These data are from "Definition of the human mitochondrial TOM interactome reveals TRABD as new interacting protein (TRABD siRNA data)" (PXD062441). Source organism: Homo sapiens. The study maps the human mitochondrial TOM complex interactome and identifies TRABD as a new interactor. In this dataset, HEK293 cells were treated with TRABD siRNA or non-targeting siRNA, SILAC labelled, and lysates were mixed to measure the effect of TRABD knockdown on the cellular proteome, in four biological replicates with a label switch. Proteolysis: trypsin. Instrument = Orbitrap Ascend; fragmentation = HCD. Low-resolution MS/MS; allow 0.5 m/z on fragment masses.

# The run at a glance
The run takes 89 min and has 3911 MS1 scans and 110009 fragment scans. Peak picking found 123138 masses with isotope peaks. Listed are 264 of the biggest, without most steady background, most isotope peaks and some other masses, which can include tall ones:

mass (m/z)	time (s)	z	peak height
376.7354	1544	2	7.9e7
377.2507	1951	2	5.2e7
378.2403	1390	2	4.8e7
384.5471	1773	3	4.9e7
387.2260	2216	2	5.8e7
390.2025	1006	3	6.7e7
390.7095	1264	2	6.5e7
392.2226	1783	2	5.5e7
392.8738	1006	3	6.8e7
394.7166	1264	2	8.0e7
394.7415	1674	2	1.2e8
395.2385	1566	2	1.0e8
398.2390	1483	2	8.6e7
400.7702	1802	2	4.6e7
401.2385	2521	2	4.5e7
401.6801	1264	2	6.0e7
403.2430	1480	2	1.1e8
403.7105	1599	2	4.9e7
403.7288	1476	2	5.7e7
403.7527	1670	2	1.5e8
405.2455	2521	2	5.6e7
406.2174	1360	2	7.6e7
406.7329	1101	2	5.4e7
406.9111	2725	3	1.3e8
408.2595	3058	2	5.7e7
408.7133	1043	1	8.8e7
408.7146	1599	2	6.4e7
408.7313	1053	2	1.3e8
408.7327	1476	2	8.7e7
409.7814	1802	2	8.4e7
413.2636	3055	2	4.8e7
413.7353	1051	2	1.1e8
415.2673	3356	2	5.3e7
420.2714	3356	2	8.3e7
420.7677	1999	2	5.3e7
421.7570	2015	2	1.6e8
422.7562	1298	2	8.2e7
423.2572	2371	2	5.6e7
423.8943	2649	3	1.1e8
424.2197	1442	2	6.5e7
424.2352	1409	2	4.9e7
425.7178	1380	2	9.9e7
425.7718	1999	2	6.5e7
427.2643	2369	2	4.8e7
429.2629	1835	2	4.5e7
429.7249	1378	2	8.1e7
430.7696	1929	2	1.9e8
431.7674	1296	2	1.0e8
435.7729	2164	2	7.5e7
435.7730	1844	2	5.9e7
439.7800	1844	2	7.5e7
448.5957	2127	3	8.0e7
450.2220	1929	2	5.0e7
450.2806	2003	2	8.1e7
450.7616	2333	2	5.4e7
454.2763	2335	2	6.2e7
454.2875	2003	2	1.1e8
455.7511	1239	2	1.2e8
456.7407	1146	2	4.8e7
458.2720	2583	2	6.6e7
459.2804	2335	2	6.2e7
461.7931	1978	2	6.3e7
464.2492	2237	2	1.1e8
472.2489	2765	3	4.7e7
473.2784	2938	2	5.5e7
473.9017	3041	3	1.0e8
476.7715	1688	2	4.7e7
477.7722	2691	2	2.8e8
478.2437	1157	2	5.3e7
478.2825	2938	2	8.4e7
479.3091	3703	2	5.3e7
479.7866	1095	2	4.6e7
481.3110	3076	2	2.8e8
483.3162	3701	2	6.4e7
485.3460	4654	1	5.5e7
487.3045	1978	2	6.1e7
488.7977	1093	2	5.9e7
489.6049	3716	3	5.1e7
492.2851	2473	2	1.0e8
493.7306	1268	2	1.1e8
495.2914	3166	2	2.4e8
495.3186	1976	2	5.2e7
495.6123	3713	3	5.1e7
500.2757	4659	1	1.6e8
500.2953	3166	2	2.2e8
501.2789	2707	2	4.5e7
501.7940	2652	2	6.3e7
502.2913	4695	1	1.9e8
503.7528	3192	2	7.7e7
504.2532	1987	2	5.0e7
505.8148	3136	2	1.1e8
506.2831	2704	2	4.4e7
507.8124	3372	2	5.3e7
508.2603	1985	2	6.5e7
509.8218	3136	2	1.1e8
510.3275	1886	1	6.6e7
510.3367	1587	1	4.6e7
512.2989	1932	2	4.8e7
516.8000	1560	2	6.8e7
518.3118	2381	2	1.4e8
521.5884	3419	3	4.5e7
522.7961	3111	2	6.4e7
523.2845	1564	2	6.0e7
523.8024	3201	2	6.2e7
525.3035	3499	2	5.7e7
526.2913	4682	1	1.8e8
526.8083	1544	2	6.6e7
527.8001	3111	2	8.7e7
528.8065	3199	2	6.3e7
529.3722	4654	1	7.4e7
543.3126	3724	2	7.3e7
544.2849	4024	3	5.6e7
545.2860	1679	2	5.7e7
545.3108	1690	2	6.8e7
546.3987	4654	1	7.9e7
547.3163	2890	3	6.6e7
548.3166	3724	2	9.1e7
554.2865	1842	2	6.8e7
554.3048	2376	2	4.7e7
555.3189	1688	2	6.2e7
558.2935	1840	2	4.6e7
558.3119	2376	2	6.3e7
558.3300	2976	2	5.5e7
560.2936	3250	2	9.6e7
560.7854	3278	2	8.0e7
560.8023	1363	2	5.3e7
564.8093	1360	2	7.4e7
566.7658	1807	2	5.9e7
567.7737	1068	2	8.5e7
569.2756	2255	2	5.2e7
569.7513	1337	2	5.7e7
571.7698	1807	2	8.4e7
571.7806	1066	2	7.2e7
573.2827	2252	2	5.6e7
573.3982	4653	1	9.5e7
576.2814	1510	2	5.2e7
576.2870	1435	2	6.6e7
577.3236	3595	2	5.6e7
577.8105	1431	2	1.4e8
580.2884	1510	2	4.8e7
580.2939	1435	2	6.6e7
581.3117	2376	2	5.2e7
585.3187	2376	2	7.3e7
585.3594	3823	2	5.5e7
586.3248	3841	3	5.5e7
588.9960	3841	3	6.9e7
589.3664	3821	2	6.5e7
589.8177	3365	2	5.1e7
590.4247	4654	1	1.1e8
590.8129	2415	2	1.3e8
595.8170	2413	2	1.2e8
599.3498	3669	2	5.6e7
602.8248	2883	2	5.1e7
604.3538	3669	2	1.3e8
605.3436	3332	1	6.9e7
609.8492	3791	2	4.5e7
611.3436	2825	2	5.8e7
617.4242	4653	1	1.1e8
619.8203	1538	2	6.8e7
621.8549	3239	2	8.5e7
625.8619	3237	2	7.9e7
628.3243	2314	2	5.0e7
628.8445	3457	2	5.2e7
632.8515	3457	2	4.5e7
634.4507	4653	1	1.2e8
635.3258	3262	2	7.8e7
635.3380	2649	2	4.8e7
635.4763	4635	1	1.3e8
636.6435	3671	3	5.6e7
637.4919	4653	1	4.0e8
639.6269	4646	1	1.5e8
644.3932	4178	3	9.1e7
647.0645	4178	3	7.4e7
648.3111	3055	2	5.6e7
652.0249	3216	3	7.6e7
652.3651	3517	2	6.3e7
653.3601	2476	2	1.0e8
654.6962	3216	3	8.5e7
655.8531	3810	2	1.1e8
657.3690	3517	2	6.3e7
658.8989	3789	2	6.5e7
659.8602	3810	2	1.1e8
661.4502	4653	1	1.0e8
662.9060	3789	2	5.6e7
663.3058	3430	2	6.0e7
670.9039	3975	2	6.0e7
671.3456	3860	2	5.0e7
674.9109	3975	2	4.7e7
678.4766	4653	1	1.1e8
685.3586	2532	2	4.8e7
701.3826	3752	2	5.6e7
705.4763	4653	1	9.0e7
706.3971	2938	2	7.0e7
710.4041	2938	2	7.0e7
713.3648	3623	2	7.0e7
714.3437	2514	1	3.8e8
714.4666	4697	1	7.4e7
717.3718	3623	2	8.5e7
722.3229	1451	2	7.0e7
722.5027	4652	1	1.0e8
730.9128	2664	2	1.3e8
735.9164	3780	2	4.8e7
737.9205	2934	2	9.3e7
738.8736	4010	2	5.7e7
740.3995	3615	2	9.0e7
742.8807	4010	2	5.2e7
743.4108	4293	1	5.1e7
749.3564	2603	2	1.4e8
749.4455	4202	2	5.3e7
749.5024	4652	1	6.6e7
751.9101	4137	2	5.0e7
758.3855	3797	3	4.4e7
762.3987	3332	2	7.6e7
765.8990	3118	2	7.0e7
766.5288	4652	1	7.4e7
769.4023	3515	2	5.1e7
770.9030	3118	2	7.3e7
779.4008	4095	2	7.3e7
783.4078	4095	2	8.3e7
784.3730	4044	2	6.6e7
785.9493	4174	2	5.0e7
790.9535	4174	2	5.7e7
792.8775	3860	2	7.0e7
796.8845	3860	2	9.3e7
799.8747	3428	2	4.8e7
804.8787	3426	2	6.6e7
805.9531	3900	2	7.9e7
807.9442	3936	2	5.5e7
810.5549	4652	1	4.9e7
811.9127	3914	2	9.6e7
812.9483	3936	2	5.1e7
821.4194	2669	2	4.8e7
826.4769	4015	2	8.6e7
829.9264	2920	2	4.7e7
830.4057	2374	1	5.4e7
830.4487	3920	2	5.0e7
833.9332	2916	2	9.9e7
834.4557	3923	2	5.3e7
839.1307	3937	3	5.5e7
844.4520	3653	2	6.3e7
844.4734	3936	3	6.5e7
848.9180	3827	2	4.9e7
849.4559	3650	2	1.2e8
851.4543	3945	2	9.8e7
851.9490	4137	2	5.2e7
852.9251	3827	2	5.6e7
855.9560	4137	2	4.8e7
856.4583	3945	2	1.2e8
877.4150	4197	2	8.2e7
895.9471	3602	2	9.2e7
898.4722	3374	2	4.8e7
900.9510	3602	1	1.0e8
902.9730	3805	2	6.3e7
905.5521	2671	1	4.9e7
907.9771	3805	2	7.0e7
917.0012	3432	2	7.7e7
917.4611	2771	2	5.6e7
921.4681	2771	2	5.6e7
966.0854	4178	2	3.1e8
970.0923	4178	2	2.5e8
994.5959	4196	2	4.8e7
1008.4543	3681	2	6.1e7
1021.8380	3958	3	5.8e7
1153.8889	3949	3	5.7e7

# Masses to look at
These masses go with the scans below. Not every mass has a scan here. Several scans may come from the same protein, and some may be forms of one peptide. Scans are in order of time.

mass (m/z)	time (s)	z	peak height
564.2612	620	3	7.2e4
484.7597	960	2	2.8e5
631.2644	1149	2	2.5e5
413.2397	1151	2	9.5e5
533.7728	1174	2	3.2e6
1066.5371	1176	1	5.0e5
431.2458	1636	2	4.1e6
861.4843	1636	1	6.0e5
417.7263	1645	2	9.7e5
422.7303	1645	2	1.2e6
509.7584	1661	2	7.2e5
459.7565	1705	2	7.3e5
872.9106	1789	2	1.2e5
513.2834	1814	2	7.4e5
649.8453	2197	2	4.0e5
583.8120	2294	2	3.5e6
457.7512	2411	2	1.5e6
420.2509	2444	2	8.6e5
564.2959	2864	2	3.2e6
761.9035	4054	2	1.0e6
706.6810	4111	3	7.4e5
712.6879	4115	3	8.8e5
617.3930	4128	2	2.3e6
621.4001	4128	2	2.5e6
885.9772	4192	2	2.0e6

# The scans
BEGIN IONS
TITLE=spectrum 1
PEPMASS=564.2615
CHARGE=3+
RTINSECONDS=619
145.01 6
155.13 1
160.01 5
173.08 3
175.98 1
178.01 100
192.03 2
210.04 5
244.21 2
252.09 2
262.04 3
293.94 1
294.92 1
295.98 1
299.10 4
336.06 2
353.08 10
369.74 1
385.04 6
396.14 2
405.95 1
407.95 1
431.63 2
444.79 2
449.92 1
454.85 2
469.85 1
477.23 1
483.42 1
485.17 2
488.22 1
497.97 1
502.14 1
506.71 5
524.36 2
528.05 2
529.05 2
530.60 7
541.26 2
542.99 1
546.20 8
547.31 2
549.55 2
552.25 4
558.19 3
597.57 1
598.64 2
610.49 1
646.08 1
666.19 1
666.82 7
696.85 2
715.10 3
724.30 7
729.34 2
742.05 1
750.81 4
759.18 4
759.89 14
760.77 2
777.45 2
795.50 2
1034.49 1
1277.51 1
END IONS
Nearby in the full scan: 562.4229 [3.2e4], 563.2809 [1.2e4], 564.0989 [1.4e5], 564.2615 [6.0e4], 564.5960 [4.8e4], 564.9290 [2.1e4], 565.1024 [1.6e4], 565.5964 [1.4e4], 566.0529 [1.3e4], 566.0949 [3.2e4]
Proposed peptide: TAADK[Label:13C(6)15N(2)]DR[Label:13C(6)15N(4)]GEEDADGSK[Label:13C(6)15N(2)]
Reliability: 99%
Could also be: -
Source protein: Eukaryotic translation initiation factor 4 gamma 1 (EIF4G1, Q04637)
Marked peaks: a_2 145.01; b_2 173.08; y_3 299.10; y_15(3+) 530.60; y_10(2+) 541.26; b_10(2+) 546.20; y_11(2+) 598.64; y_12(2+) 666.82; b_13(2+) 696.85; y_13(2+) 724.30; y_7 729.34; y_14-H2O(2+) 750.81; y_14(2+) or b_15-H2O(2+) 759.89; y_15(2+) 795.50

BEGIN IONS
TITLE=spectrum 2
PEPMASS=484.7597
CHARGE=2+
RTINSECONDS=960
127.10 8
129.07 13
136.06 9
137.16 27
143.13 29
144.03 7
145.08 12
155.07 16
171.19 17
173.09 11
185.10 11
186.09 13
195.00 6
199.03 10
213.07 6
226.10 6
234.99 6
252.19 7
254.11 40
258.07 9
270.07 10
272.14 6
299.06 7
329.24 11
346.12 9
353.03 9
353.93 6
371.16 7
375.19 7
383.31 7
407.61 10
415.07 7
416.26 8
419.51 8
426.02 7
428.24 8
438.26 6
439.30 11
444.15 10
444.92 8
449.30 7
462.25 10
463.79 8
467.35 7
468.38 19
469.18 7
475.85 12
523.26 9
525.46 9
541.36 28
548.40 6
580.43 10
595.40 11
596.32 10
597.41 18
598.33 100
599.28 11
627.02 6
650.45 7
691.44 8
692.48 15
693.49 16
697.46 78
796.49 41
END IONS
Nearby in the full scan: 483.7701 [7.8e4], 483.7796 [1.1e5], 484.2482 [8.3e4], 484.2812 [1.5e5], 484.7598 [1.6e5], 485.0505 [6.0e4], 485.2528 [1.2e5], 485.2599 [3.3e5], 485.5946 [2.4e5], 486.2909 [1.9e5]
Proposed peptide: ATVVGPDSSK[Label:13C(6)15N(2)]
Reliability: 99%
Could also be: -
Source protein: Protein RRP5 homolog (PDCD11, Q14690)
Marked peaks: y_1-H2O 137.16; a_2 145.08; b_2-H2O or y_1 155.07; b_2 173.09; b_3-H2O 254.11; b_3 272.14; y_3 329.24; b_4 371.16; b_5 428.24; y_4 444.15; y_9(2+) 449.30; precursor-H2O(2+) 475.85; y_5-H2O 523.26; b_6 525.46; y_5 541.36; y_6 598.33; y_6 13C 599.28; y_7 697.46; y_8 796.49

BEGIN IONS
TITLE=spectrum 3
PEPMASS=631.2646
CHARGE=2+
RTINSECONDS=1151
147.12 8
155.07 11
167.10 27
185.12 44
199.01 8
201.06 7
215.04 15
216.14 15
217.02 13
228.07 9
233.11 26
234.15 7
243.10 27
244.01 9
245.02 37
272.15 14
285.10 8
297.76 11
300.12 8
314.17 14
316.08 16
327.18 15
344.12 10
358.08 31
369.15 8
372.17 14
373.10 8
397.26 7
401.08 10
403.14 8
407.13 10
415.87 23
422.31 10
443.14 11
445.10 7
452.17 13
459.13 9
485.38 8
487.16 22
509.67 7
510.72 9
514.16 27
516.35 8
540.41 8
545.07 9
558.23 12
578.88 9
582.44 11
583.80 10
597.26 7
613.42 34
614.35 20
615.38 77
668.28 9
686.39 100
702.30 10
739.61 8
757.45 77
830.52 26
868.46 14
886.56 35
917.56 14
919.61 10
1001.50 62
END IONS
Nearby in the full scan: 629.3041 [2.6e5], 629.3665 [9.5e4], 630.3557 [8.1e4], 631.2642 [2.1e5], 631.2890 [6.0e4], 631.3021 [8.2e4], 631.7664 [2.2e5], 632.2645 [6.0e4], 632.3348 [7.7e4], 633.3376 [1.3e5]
Proposed peptide: EMDEAATAEER[Label:13C(6)15N(4)]
Reliability: 99%
Could also be: -
Source protein: Eukaryotic translation initiation factor 4 gamma 1 (EIF4G1, Q04637)
Marked peaks: y_1-H2O 167.10; y_1 185.12; a_2 233.11; b_2-H2O 243.10; y_2 314.17; b_3-H2O 358.08; y_3 443.14; b_4-H2O 487.16; y_4 514.16; b_5-H2O 558.23; y_5-H2O 597.26; y_5 615.38; y_6 686.39; y_7 757.45; y_8-H2O 868.46; y_8 886.56; y_9 1001.50

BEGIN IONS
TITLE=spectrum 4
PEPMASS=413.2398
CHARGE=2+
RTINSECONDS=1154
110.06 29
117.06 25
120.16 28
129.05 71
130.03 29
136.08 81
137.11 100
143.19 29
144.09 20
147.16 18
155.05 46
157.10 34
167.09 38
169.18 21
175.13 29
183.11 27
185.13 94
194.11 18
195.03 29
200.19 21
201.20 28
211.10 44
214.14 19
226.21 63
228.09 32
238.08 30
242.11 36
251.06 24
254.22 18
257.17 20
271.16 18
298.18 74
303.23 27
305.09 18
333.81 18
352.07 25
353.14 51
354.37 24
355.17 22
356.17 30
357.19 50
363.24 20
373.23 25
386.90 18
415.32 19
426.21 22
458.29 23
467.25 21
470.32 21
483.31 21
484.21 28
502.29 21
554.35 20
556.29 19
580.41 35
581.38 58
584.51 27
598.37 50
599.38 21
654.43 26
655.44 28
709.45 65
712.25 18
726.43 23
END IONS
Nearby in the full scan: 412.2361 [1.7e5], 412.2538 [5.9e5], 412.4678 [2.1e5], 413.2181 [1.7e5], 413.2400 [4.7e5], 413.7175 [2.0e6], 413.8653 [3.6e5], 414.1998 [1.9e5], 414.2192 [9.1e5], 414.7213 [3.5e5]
Proposed peptide: VQQLMAK[Label:13C(6)15N(2)]
Reliability: 99%
Could also be: -
Source protein: Eukaryotic translation initiation factor 4 gamma 1 (EIF4G1, Q04637)
Marked peaks: y_1-H2O 137.11; y_1 155.05; a_2 200.19; b_2-NH3 211.10; y_2 226.21; b_2 228.09; b_3 356.17; y_3 357.19; y_4 470.32; y_5 598.37; y_5 13C 599.38; y_6 726.43

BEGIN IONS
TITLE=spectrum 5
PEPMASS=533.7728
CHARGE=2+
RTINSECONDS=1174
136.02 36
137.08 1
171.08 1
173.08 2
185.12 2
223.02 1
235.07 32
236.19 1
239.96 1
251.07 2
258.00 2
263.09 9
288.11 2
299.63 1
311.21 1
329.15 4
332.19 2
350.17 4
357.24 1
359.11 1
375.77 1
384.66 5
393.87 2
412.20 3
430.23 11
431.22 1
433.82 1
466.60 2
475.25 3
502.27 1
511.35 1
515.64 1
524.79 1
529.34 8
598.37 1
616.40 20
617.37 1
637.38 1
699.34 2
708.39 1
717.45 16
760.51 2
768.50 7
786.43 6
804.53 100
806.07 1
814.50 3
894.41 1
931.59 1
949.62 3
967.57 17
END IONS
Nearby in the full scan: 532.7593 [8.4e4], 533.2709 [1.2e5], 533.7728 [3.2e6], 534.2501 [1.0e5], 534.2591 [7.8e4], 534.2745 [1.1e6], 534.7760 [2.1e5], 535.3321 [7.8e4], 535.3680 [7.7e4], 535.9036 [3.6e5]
Proposed peptide: VYSTSVTGSR[Label:13C(6)15N(4)]
Reliability: 99%
Could also be: -
Source protein: SH3 domain-binding glutamic acid-rich-like protein 3 (SH3BGRL3, Q9H299)
Marked peaks: immonium Y 136.02; a_2 235.07; b_2 263.09; y_3 329.15; b_3 350.17; y_4-H2O 412.20; y_4 430.23; y_4 13C 431.22; y_9-H2O(2+) 475.25; y_5 529.34; y_6 616.40; y_6 13C 617.37; y_7-H2O 699.34; y_7 717.45; y_8-H2O 786.43; y_8 804.53; y_9-H2O 949.62; y_9 967.57

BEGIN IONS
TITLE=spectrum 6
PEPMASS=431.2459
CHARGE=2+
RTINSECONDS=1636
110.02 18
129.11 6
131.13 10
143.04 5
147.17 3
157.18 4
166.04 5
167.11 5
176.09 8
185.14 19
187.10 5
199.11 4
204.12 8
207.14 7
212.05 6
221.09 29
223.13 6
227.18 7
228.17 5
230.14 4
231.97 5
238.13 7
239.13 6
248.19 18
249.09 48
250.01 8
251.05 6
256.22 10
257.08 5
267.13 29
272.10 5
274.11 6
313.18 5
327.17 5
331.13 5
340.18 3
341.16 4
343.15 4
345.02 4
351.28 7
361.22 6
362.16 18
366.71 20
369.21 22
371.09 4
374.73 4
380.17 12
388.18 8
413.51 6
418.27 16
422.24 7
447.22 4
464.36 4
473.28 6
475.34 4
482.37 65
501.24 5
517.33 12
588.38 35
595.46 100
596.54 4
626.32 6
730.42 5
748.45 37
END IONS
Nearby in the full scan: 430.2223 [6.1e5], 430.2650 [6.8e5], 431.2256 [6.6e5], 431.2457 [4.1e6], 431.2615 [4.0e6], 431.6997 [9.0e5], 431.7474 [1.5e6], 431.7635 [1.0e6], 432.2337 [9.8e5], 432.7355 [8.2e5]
Proposed peptide: IC[Carbamidomethyl]AVGITK
Reliability: 99%
Could also be: -
Source protein: Exportin-2 (CSE1L, P55060)
Marked peaks: y_1-H2O 129.11; y_1 147.17; y_2-H2O 230.14; y_2 248.19; b_2-H2O 256.22; b_2 274.11; b_3-H2O 327.17; y_3 361.22; y_4 418.27; a_5 473.28; b_5 501.24; y_5 517.33; y_6 588.38; y_7-H2O 730.42; y_7 748.45

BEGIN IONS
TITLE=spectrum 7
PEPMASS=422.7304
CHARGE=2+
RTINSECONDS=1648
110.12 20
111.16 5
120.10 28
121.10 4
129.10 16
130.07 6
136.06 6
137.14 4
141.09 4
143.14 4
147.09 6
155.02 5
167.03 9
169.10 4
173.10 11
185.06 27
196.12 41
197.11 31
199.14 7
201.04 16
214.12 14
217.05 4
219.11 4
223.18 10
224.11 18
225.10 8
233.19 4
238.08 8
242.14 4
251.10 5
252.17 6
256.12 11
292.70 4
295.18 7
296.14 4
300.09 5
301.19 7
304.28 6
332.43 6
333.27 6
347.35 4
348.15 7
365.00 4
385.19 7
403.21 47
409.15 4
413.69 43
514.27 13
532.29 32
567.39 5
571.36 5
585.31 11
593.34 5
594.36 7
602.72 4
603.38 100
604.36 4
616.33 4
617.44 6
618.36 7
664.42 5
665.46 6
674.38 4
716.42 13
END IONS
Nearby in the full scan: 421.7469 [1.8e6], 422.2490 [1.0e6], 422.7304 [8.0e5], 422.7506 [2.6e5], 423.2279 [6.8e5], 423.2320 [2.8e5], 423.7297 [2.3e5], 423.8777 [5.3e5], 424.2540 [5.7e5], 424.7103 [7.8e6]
Proposed peptide: QLAEFAR[Label:13C(6)15N(4)]
Reliability: 99%
Could also be: -
Source protein: Transcriptional repressor protein YY1 (YY1, P25490) (or a close relative)
Marked peaks: immonium F 120.10; y_1-H2O 167.03; y_1 185.06; a_2 214.12; b_2-H2O 224.11; b_2 242.14; y_2 256.12; b_3-H2O 295.18; y_3-H2O 385.19; y_3 403.21; precursor-H2O(2+) 413.69; y_4-H2O 514.27; y_4 532.29; b_5-H2O 571.36; y_5-H2O 585.31; y_5 603.38; y_5 13C 604.36; y_6 716.42

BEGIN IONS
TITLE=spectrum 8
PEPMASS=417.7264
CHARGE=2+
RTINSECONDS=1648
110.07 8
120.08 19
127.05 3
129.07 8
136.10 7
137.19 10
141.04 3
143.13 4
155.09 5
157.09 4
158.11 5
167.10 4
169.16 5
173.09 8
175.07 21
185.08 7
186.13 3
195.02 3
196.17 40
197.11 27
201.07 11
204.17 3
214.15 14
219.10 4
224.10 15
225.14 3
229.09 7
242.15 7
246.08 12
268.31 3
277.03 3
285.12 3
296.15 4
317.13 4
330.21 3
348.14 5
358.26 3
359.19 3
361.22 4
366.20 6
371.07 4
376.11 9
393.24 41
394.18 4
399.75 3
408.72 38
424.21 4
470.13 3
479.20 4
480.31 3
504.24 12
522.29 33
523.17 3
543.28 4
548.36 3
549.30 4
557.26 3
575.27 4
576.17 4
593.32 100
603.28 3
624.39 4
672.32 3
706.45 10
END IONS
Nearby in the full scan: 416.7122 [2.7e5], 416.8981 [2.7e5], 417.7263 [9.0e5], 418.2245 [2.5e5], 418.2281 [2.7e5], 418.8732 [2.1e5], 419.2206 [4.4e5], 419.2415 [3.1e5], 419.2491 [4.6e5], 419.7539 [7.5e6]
Relative to scan 7, this peptide measures about 10.01 Da lighter. Shared peaks include that scan's b_2. Shifted by that mass: that scan's y_1 to 175.07, y_2 to 246.08, y_3 to 393.24, y_4 to 522.29, y_5 to 593.32.
Proposed peptide: QLAEFAR
Reliability: 99%
Could also be: -
Source protein: Transcriptional repressor protein YY1 (YY1, P25490) (or a close relative)
Marked peaks: immonium F 120.08; y_1-H2O 157.09; y_1-NH3 158.11; y_1 175.07; a_2 214.15; b_2-H2O 224.10; b_2 242.15; y_2 246.08; a_3 285.12; b_3-NH3 296.15; y_3-NH3 376.11; y_3 393.24; y_3 13C 394.18; precursor-H2O(2+) 408.72; b_4-H2O 424.21; y_4-H2O 504.24; y_4 522.29; y_4 13C 523.17; y_5-H2O 575.27; y_5 593.32; y_6 706.45

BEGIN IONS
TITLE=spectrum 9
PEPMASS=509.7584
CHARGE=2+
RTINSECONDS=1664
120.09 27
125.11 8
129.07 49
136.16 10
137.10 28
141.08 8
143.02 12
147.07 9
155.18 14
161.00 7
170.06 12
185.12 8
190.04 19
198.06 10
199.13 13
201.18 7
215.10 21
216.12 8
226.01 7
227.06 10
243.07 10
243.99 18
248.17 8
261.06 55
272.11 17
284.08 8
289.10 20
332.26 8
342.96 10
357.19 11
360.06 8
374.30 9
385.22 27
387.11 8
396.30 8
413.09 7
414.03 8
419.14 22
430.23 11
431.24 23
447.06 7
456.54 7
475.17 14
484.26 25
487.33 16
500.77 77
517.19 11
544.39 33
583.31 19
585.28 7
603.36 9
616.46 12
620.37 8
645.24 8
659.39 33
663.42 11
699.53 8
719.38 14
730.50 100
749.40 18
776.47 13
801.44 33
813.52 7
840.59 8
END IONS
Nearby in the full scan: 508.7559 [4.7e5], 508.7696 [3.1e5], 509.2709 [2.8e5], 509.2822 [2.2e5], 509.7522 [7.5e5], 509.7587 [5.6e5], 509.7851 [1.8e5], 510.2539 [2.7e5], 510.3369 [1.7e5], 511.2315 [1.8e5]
Proposed peptide: QC[Carbamidomethyl]FVVTEK[Label:13C(6)15N(2)]
Reliability: 99%
Could also be: -
Source protein: RNA-binding protein 28 (RBM28, Q9NW13)
Marked peaks: immonium F 120.09; y_1-H2O 137.10; y_1 155.18; a_2 261.06; b_2-NH3 272.11; y_2 284.08; b_2 289.10; y_3 385.22; b_3-NH3 419.14; y_4 484.26; precursor-H2O(2+) 500.77; b_4-H2O 517.19; y_5 583.31; y_6 730.50

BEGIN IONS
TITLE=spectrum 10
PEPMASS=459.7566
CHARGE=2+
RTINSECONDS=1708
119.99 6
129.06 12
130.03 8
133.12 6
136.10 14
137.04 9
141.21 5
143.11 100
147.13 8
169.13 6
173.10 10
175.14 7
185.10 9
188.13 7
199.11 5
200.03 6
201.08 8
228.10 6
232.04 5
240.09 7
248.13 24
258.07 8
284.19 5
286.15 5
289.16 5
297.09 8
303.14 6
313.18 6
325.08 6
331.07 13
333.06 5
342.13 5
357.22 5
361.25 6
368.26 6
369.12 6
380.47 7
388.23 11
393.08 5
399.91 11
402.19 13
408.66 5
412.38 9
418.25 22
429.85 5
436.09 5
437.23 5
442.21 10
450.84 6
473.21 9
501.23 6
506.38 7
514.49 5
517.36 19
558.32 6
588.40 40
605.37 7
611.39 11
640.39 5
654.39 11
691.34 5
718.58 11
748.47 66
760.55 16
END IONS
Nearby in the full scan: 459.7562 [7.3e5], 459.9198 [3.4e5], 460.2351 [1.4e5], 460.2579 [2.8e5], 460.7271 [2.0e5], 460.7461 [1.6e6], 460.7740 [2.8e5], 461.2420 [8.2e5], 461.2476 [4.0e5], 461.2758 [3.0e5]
Against scan 6, the neutral mass is about 57.02 Da heavier. Recurring here: scan 6's y_1, y_2, y_3, y_4, y_5, y_6 and y_7. Shifted by that mass: scan 6's b_2 to 331.07, b_5 to 558.32.
Proposed peptide: [Carbamidomethyl]-IC[Carbamidomethyl]AVGITK
Reliability: 85%
Could also be: other (15%)
Source protein: Exportin-2 (CSE1L, P55060)
Marked peaks: y_1-H2O 129.06; a_1 143.11; y_1 147.13; y_2 248.13; a_2 303.14; b_2-H2O 313.18; b_2 331.07; y_3 361.25; b_3 402.19; y_4 418.25; b_4 501.23; y_5 517.36; b_5 558.32; y_6 588.40; y_7 748.47

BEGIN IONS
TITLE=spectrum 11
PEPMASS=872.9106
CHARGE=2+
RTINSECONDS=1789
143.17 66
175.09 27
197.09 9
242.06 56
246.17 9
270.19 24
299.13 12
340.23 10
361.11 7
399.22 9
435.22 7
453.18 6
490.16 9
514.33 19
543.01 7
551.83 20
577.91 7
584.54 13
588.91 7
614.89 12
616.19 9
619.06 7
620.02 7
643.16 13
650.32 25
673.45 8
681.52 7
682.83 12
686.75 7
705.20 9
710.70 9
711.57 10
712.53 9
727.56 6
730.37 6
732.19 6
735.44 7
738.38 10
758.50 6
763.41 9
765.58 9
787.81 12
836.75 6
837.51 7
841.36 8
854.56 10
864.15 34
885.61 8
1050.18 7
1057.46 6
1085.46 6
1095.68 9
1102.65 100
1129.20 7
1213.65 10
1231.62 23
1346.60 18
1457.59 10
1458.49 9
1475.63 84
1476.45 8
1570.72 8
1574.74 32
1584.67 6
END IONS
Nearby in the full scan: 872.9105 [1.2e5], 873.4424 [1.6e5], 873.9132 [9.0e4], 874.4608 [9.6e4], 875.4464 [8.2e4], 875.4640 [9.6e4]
Proposed peptide: [Carbamidomethyl]-IVEDEPNKIC[Carbamidomethyl]EADR
Reliability: 80%
Could also be: other (20%)
Source protein: Exportin-2 (CSE1L, P55060), if the peptide is right
Marked peaks: a_1 143.17; y_1 175.09; a_2 242.06; b_2 270.19; y_3 361.11; b_3 399.22; y_4 490.16; b_4 514.33; y_9(2+) 551.83; y_10(2+) 616.19; y_5 650.32; y_12(2+) 738.38; y_6 763.41; y_13(2+) 787.81; b_7-NH3 837.51; b_7 854.56; precursor-H2O(2+) 864.15; y_9-NH3 1085.46; b_9 1095.68; y_9 1102.65; y_10-H2O 1213.65; y_10 1231.62; y_11 1346.60; y_12-H2O 1457.59; y_12-H2O 13C 1458.49; y_12 1475.63; y_12 13C 1476.45; b_13 1570.72; y_13 1574.74

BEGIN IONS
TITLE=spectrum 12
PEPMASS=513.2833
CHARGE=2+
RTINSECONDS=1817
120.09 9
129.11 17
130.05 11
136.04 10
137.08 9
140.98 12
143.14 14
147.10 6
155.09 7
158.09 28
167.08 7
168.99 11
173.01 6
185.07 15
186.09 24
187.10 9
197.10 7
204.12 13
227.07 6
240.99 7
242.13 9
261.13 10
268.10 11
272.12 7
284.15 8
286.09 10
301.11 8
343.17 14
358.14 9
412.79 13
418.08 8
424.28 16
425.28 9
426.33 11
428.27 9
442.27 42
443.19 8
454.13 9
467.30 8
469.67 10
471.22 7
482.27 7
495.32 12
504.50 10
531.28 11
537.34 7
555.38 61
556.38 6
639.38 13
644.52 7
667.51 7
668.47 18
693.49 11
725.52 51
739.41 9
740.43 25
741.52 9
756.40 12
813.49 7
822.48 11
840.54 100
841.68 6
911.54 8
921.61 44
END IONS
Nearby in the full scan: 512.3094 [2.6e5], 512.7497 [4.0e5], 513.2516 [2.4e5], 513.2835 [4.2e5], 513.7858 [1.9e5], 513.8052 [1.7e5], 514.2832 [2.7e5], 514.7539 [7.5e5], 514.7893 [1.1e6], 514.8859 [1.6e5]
Proposed peptide: NADGLIVASR[Label:13C(6)15N(4)]
Reliability: 99%
Could also be: -
Source protein: tRNA (adenine(58)-N(1))-methyltransferase non-catalytic subunit TRM6 (TRMT6, Q9UJA5)
Marked peaks: a_2 158.09; y_1-H2O 167.08; b_2-NH3 168.99; y_1 185.07; b_2 186.09; y_2 272.12; b_3-NH3 284.15; b_3 301.11; y_3 343.17; b_4 358.14; y_4-H2O 424.28; y_4 442.27; y_4 13C 443.19; b_5-NH3 454.13; b_5 471.22; precursor-H2O(2+) 504.50; y_5-H2O 537.34; y_5 555.38; y_6 668.47; y_7 725.52; a_9 813.49; y_8-H2O 822.48; y_8 840.54; y_8 13C 841.68; y_9 911.54

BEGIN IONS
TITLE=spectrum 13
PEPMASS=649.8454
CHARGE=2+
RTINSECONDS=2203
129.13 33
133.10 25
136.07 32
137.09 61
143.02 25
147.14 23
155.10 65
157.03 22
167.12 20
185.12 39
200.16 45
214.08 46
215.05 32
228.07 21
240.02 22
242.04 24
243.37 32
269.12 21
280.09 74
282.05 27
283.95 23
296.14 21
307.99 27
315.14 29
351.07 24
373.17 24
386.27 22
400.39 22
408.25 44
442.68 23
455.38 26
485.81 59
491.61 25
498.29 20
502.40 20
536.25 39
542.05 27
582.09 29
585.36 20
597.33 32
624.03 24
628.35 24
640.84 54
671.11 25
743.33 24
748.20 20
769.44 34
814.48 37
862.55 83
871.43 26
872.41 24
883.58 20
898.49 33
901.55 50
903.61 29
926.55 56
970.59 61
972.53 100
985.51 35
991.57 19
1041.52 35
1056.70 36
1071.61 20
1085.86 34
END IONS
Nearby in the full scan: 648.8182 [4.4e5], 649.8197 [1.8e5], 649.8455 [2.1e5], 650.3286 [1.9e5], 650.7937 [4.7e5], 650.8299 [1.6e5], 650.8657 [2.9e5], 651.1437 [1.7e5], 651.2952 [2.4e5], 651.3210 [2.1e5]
Proposed peptide: AAALASGC[Carbamidomethyl]TVEIK[Label:13C(6)15N(2)]
Reliability: 99%
Could also be: -
Source protein: Xaa-Arg dipeptidase (PM20D2, Q8IYS1)
Marked peaks: y_1-H2O 137.09; b_2 143.02; y_1 155.10; b_3 214.08; y_5 597.33; precursor-H2O(2+) 640.84; y_7 814.48; y_8-H2O 883.58; y_8 901.55; y_9 972.53; y_10 1085.86

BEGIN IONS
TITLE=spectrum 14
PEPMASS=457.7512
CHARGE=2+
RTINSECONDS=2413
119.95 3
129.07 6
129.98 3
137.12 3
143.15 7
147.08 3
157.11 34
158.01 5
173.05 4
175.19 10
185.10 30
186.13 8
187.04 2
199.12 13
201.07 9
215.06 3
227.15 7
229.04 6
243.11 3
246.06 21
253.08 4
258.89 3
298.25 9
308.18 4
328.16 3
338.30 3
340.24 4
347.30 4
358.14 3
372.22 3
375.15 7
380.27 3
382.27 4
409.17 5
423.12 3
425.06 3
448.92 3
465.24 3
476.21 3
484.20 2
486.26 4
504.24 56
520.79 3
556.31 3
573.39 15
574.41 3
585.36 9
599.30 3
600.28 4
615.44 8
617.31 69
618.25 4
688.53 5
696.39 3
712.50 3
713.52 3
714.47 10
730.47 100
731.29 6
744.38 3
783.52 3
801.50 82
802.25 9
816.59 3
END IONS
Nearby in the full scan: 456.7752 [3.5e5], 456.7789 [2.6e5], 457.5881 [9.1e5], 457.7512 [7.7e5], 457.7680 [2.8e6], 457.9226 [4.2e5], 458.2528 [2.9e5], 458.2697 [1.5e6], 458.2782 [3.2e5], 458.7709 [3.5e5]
Proposed peptide: LSETWLR[Label:13C(6)15N(4)]
Reliability: 99%
Could also be: -
Source protein: tRNA (adenine(58)-N(1))-methyltransferase non-catalytic subunit TRM6 (TRMT6, Q9UJA5)
Marked peaks: y_1 185.10; b_2 201.07; y_2 298.25; y_3 484.20; y_4 585.36; b_5-H2O 599.30; b_5 617.31; b_5 13C 618.25; y_5-H2O 696.39; b_6-H2O 712.50; y_5 714.47; b_6 730.47; b_6 13C 731.29; y_6-H2O 783.52; y_6 801.50

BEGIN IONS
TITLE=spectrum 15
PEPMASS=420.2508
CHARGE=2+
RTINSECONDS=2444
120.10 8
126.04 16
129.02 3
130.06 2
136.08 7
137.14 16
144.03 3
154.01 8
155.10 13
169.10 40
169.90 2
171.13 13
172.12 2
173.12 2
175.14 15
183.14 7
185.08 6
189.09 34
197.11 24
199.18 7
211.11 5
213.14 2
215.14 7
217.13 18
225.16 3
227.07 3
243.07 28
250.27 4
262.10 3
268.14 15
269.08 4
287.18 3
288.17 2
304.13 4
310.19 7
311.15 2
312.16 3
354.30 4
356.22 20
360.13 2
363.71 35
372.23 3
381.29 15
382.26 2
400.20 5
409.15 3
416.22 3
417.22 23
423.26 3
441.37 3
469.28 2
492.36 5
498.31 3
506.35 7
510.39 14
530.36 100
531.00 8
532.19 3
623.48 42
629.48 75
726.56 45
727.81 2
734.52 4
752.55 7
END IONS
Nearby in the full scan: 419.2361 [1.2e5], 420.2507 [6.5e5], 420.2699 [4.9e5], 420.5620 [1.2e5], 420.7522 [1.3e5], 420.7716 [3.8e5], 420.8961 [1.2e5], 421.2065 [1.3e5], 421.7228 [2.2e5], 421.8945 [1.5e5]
Proposed peptide: SELELLK[Label:13C(6)15N(2)]
Reliability: 95%
Could also be: -
Source protein: Xaa-Arg dipeptidase (PM20D2, Q8IYS1) (or a close relative)
Marked peaks: y_1-H2O 137.14; y_1 155.10; a_2 189.09; b_2-H2O 199.18; b_2 217.13; y_2-H2O 250.27; y_2 268.14; b_3-H2O 312.16; y_3 381.29; y_3 13C 382.26; y_4-H2O 492.36; y_4 510.39; y_5 623.48; y_6-H2O 734.52; y_6 752.55

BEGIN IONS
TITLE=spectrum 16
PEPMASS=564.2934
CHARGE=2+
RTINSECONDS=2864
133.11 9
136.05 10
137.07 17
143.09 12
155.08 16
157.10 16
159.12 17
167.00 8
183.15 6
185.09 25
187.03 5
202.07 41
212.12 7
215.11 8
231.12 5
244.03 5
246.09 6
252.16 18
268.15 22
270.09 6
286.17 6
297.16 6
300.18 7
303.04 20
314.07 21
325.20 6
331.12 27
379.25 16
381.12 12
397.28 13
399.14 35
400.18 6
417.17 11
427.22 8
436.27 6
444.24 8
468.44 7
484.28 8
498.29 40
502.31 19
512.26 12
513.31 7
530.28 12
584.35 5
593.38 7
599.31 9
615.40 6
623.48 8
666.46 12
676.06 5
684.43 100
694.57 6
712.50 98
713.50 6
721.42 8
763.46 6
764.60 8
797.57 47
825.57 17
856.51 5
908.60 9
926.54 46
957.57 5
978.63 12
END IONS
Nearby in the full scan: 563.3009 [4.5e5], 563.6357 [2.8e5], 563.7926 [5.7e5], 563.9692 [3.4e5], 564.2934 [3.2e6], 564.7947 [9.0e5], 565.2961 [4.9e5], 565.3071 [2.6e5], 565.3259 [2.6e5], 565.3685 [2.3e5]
Proposed peptide: SNELWTEIK[Label:13C(6)15N(2)]
Reliability: 99%
Could also be: -
Source protein: Exportin-2 (CSE1L, P55060)
Marked peaks: y_1-H2O 137.07; y_1 155.08; immonium W 159.12; b_2-NH3 185.09; b_2 202.07; y_2 268.15; a_3 303.04; b_3-NH3 314.07; b_3 331.12; y_3-H2O 379.25; y_3 397.28; y_6(2+) 399.14; b_4-NH3 427.22; b_4 444.24; y_4 498.29; y_5 684.43; y_6 797.57; y_7 926.54

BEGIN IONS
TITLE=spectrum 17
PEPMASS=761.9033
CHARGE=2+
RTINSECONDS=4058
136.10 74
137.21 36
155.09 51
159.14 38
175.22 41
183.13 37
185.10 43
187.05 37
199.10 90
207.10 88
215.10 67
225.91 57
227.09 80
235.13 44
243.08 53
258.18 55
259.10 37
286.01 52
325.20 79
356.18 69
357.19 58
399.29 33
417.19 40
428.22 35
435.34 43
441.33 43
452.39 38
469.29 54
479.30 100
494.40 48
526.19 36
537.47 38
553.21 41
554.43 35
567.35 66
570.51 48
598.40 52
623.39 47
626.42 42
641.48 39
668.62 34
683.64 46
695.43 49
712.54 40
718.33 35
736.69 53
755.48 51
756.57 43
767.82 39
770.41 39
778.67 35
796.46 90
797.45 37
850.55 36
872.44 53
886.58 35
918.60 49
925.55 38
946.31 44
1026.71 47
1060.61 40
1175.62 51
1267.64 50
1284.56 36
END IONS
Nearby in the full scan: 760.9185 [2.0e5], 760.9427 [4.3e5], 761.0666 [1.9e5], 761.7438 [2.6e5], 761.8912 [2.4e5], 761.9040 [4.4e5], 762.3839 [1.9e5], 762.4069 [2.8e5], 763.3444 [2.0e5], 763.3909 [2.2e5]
Proposed peptide: SFLSGLYEFPLNK[Label:13C(6)15N(2)]
Reliability: 99%
Could also be: -
Source protein: tRNA (adenine(58)-N(1))-methyltransferase non-catalytic subunit TRM6 (TRMT6, Q9UJA5)
Marked peaks: immonium Y 136.10; y_1 155.09; a_2 207.10; b_2 235.13; b_4-H2O 417.19; b_4 435.34; y_4 479.30; y_5 626.42; y_6 755.48; y_7 918.60; y_10 1175.62

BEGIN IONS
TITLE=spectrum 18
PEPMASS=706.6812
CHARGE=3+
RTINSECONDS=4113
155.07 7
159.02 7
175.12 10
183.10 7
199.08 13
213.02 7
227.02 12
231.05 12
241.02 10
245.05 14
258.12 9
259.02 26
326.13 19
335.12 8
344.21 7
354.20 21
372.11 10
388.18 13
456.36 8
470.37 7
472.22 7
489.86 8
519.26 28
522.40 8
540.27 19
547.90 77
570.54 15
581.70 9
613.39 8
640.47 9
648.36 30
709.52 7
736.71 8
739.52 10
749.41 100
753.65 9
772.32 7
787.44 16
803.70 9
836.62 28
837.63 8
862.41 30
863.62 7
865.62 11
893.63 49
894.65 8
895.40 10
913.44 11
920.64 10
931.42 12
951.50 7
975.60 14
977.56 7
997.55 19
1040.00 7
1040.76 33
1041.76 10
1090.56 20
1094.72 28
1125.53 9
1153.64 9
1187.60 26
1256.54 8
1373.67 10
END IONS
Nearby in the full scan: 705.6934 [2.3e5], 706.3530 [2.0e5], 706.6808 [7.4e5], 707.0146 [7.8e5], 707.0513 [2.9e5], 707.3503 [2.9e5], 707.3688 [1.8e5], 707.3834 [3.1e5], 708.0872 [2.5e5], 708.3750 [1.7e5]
Proposed peptide: EDFPQKWPDLLTEMVNR
Reliability: 99%
Could also be: -
Source protein: Exportin-2 (CSE1L, P55060)
Marked peaks: immonium W 159.02; y_1 175.12; b_2-H2O 227.02; b_2 245.05; y_3 388.18; y_4 519.26; y_5 648.36; y_6 749.41; y_7 862.41; b_7-H2O 913.44; b_7 931.42; y_8 975.60; y_9 1090.56; b_9-H2O 1125.53; y_10 1187.60; b_10 1256.54; y_11 1373.67

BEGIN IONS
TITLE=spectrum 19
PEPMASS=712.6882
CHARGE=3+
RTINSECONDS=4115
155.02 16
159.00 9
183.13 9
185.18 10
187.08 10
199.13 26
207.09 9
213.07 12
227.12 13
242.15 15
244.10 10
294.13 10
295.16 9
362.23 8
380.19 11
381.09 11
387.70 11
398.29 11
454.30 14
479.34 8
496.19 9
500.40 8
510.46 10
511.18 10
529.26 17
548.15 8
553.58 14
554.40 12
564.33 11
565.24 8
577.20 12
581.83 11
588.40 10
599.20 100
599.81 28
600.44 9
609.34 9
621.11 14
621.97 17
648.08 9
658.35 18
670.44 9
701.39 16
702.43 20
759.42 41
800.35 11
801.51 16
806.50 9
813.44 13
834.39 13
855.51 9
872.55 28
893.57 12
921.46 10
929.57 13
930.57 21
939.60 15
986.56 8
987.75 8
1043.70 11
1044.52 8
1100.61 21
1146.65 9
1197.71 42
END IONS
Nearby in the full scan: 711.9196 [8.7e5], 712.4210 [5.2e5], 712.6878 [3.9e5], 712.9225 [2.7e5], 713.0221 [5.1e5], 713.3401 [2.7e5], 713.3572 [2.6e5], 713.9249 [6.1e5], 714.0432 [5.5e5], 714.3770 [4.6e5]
Proposed peptide: EDFPQK[Label:13C(6)15N(2)]WPDLLTEMVNR[Label:13C(6)15N(4)]
Reliability: 99%
Could also be: -
Source protein: Exportin-2 (CSE1L, P55060)
Marked peaks: immonium W 159.00; y_1 185.18; b_2-H2O 227.12; y_6(2+) or y_3-H2O 380.19; y_3 398.29; y_4 529.26; y_10(2+) 599.81; y_5 658.35; y_6 759.42; y_7-NH3 855.51; y_7 872.55; b_7-H2O 921.46; b_7 939.60; y_9 1100.61; y_10 1197.71

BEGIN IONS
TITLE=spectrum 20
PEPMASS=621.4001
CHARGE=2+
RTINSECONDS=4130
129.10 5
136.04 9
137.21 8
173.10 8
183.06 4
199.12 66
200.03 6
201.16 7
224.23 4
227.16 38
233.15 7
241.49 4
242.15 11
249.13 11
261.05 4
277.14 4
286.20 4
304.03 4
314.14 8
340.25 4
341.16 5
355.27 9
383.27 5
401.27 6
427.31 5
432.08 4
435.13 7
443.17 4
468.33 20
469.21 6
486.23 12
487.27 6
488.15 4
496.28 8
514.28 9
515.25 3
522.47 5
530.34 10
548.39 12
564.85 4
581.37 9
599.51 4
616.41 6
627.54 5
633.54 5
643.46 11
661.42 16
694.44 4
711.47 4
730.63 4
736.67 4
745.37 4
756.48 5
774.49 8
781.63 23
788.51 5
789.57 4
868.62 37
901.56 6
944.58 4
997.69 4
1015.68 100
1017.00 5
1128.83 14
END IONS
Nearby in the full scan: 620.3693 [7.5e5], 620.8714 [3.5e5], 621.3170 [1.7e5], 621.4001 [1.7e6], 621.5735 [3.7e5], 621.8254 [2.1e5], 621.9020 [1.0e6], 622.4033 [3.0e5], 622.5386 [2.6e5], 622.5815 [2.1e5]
Proposed peptide: ILFSSLILISK[Label:13C(6)15N(2)]
Reliability: 99%
Could also be: -
Source protein: Exportin-2 (CSE1L, P55060)
Marked peaks: a_2 199.12; y_2-H2O 224.23; b_2 227.16; y_2 242.15; y_3 355.27; y_4 468.33; y_4 13C 469.21; b_5-H2O 530.34; b_5 548.39; y_10(2+) 564.85; y_5 581.37; b_6-H2O 643.46; b_6 661.42; y_6 694.44; b_7-H2O 756.48; b_7 774.49; y_7 781.63; y_8 868.62; y_9-H2O 997.69; y_9 1015.68; y_10 1128.83

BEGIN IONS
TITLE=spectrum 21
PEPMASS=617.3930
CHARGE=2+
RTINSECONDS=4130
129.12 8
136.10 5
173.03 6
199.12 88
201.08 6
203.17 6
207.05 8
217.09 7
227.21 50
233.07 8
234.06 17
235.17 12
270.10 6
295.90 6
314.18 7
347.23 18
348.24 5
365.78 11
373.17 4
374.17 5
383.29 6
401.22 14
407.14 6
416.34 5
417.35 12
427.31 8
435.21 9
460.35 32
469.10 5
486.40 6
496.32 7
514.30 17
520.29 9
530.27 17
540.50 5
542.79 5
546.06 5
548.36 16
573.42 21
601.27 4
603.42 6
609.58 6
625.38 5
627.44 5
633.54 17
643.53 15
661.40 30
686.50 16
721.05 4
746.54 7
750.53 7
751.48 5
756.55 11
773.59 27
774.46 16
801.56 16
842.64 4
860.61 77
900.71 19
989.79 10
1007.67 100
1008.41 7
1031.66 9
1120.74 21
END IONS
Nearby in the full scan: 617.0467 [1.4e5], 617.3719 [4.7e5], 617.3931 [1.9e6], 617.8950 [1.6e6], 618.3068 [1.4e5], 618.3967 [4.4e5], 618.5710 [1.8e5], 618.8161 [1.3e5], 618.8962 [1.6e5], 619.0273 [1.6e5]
Against scan 20, this peptide measures about 8.01 Da lighter. The peaks in common include scan 20's b_2, b_5 and b_6. Moved by the same mass: that scan's y_2 to 234.06, y_3 to 347.23, y_4 to 460.35, y_5 to 573.42, y_6 to 686.50.
Proposed peptide: ILFSSLILISK
Reliability: 99%
Could also be: -
Source protein: Exportin-2 (CSE1L, P55060)
Marked peaks: y_1-H2O 129.12; a_2 199.12; y_2-NH3 217.09; b_2 227.21; y_2 234.06; y_3 347.23; b_3 374.17; y_4 460.35; b_5-H2O 530.27; b_5 548.36; y_5 573.42; b_6 661.40; y_6 686.50; a_7 746.54; b_7-H2O or y_7-NH3 756.55; y_7 773.59; y_8-H2O 842.64; y_8 860.61; y_9 1007.67; y_10 1120.74

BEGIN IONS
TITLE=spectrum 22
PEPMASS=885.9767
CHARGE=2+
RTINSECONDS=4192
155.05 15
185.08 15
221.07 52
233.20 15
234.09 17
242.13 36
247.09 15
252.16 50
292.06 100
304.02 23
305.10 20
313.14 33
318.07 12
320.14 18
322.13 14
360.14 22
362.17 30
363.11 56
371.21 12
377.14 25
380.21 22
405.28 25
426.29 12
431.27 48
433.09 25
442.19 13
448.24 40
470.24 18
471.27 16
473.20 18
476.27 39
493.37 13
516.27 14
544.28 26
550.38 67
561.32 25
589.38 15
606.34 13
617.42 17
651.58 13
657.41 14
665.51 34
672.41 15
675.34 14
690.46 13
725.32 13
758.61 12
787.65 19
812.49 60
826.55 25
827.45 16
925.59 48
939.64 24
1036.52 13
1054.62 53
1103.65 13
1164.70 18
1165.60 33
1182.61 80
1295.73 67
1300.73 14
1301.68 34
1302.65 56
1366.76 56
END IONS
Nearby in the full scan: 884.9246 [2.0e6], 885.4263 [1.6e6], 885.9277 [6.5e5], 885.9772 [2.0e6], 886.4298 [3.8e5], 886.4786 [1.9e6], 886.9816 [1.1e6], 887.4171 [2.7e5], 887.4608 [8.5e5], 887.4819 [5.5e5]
Proposed peptide: YGALALQEIFDGIQPK[Label:13C(6)15N(2)]
Reliability: 99%
Could also be: -
Source protein: Exportin-2 (CSE1L, P55060)
Marked peaks: y_1 155.05; b_2 221.07; y_2-H2O 234.09; y_2 252.16; b_3 292.06; y_3-H2O 362.17; a_4 377.14; y_3 380.21; b_4 405.28; a_5 448.24; b_5 476.27; y_4 493.37; y_5 550.38; a_6 561.32; b_6 589.38; y_6 665.51; y_7 812.49; y_8 925.59; y_9 1054.62; y_10-NH3 1165.60; y_10 1182.61; y_11 1295.73; y_12 1366.76

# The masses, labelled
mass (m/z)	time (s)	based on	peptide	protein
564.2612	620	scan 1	TAADK[Label:13C(6)15N(2)]DR[Label:13C(6)15N(4)]GEEDADGSK[Label:13C(6)15N(2)]	EIF4G1
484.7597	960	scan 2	ATVVGPDSSK[Label:13C(6)15N(2)]	PDCD11
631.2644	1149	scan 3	EMDEAATAEER[Label:13C(6)15N(4)]	EIF4G1
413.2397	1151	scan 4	VQQLMAK[Label:13C(6)15N(2)]	EIF4G1
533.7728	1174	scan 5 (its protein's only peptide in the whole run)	VYSTSVTGSR[Label:13C(6)15N(4)]	SH3BGRL3 (rests on one peptide)
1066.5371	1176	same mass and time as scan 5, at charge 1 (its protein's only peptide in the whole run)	VYSTSVTGSR[Label:13C(6)15N(4)]	SH3BGRL3 (rests on one peptide)
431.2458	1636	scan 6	IC[Carbamidomethyl]AVGITK	CSE1L
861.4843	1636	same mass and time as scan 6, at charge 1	IC[Carbamidomethyl]AVGITK	CSE1L
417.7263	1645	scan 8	QLAEFAR	YY1 (or a close relative)
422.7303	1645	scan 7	QLAEFAR[Label:13C(6)15N(4)]	YY1 (or a close relative)
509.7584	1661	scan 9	QC[Carbamidomethyl]FVVTEK[Label:13C(6)15N(2)]	RBM28
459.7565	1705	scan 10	[Carbamidomethyl]-IC[Carbamidomethyl]AVGITK	CSE1L
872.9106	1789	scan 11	[Carbamidomethyl]-IVEDEPNKIC[Carbamidomethyl]EADR (uncertain)	CSE1L, if the peptide is right
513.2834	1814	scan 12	NADGLIVASR[Label:13C(6)15N(4)]	TRMT6
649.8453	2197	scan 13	AAALASGC[Carbamidomethyl]TVEIK[Label:13C(6)15N(2)]	PM20D2
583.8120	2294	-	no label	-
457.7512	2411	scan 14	LSETWLR[Label:13C(6)15N(4)]	TRMT6
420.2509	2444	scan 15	SELELLK[Label:13C(6)15N(2)]	PM20D2 (or a close relative)
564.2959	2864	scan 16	SNELWTEIK[Label:13C(6)15N(2)]	CSE1L
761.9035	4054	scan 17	SFLSGLYEFPLNK[Label:13C(6)15N(2)]	TRMT6
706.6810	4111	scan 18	EDFPQKWPDLLTEMVNR	CSE1L
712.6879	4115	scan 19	EDFPQK[Label:13C(6)15N(2)]WPDLLTEMVNR[Label:13C(6)15N(4)]	CSE1L
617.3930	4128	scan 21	ILFSSLILISK	CSE1L
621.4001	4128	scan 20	ILFSSLILISK[Label:13C(6)15N(2)]	CSE1L
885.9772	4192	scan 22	YGALALQEIFDGIQPK[Label:13C(6)15N(2)]	CSE1L

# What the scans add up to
- Scans 1, 3 and 4: 3 peptides of Eukaryotic translation initiation factor 4 gamma 1 (EIF4G1, Q04637). These scans cover residues 741-756, 867-877 and 1020-1026 of its 1599 residues.
- Scans 6, 10, 16, 18, 19, 20, 21 and 22: 5 peptides of Exportin-2 (CSE1L, P55060). These scans cover residues 121-137, 166-174, 207-217, 801-816 and 841-848 of its 971 residues. Scan 11 may belong here too.
- Scans 12, 14 and 17: 3 peptides of tRNA (adenine(58)-N(1))-methyltransferase non-catalytic subunit TRM6 (TRMT6, Q9UJA5). These scans cover residues 249-261, 368-377 and 425-431 of its 497 residues.
- Scans 13 and 15: 2 peptides of Xaa-Arg dipeptidase (PM20D2, Q8IYS1). These scans cover residues 18-24 and 296-308 of its 436 residues. 1 of the peptides could also come from a close relative.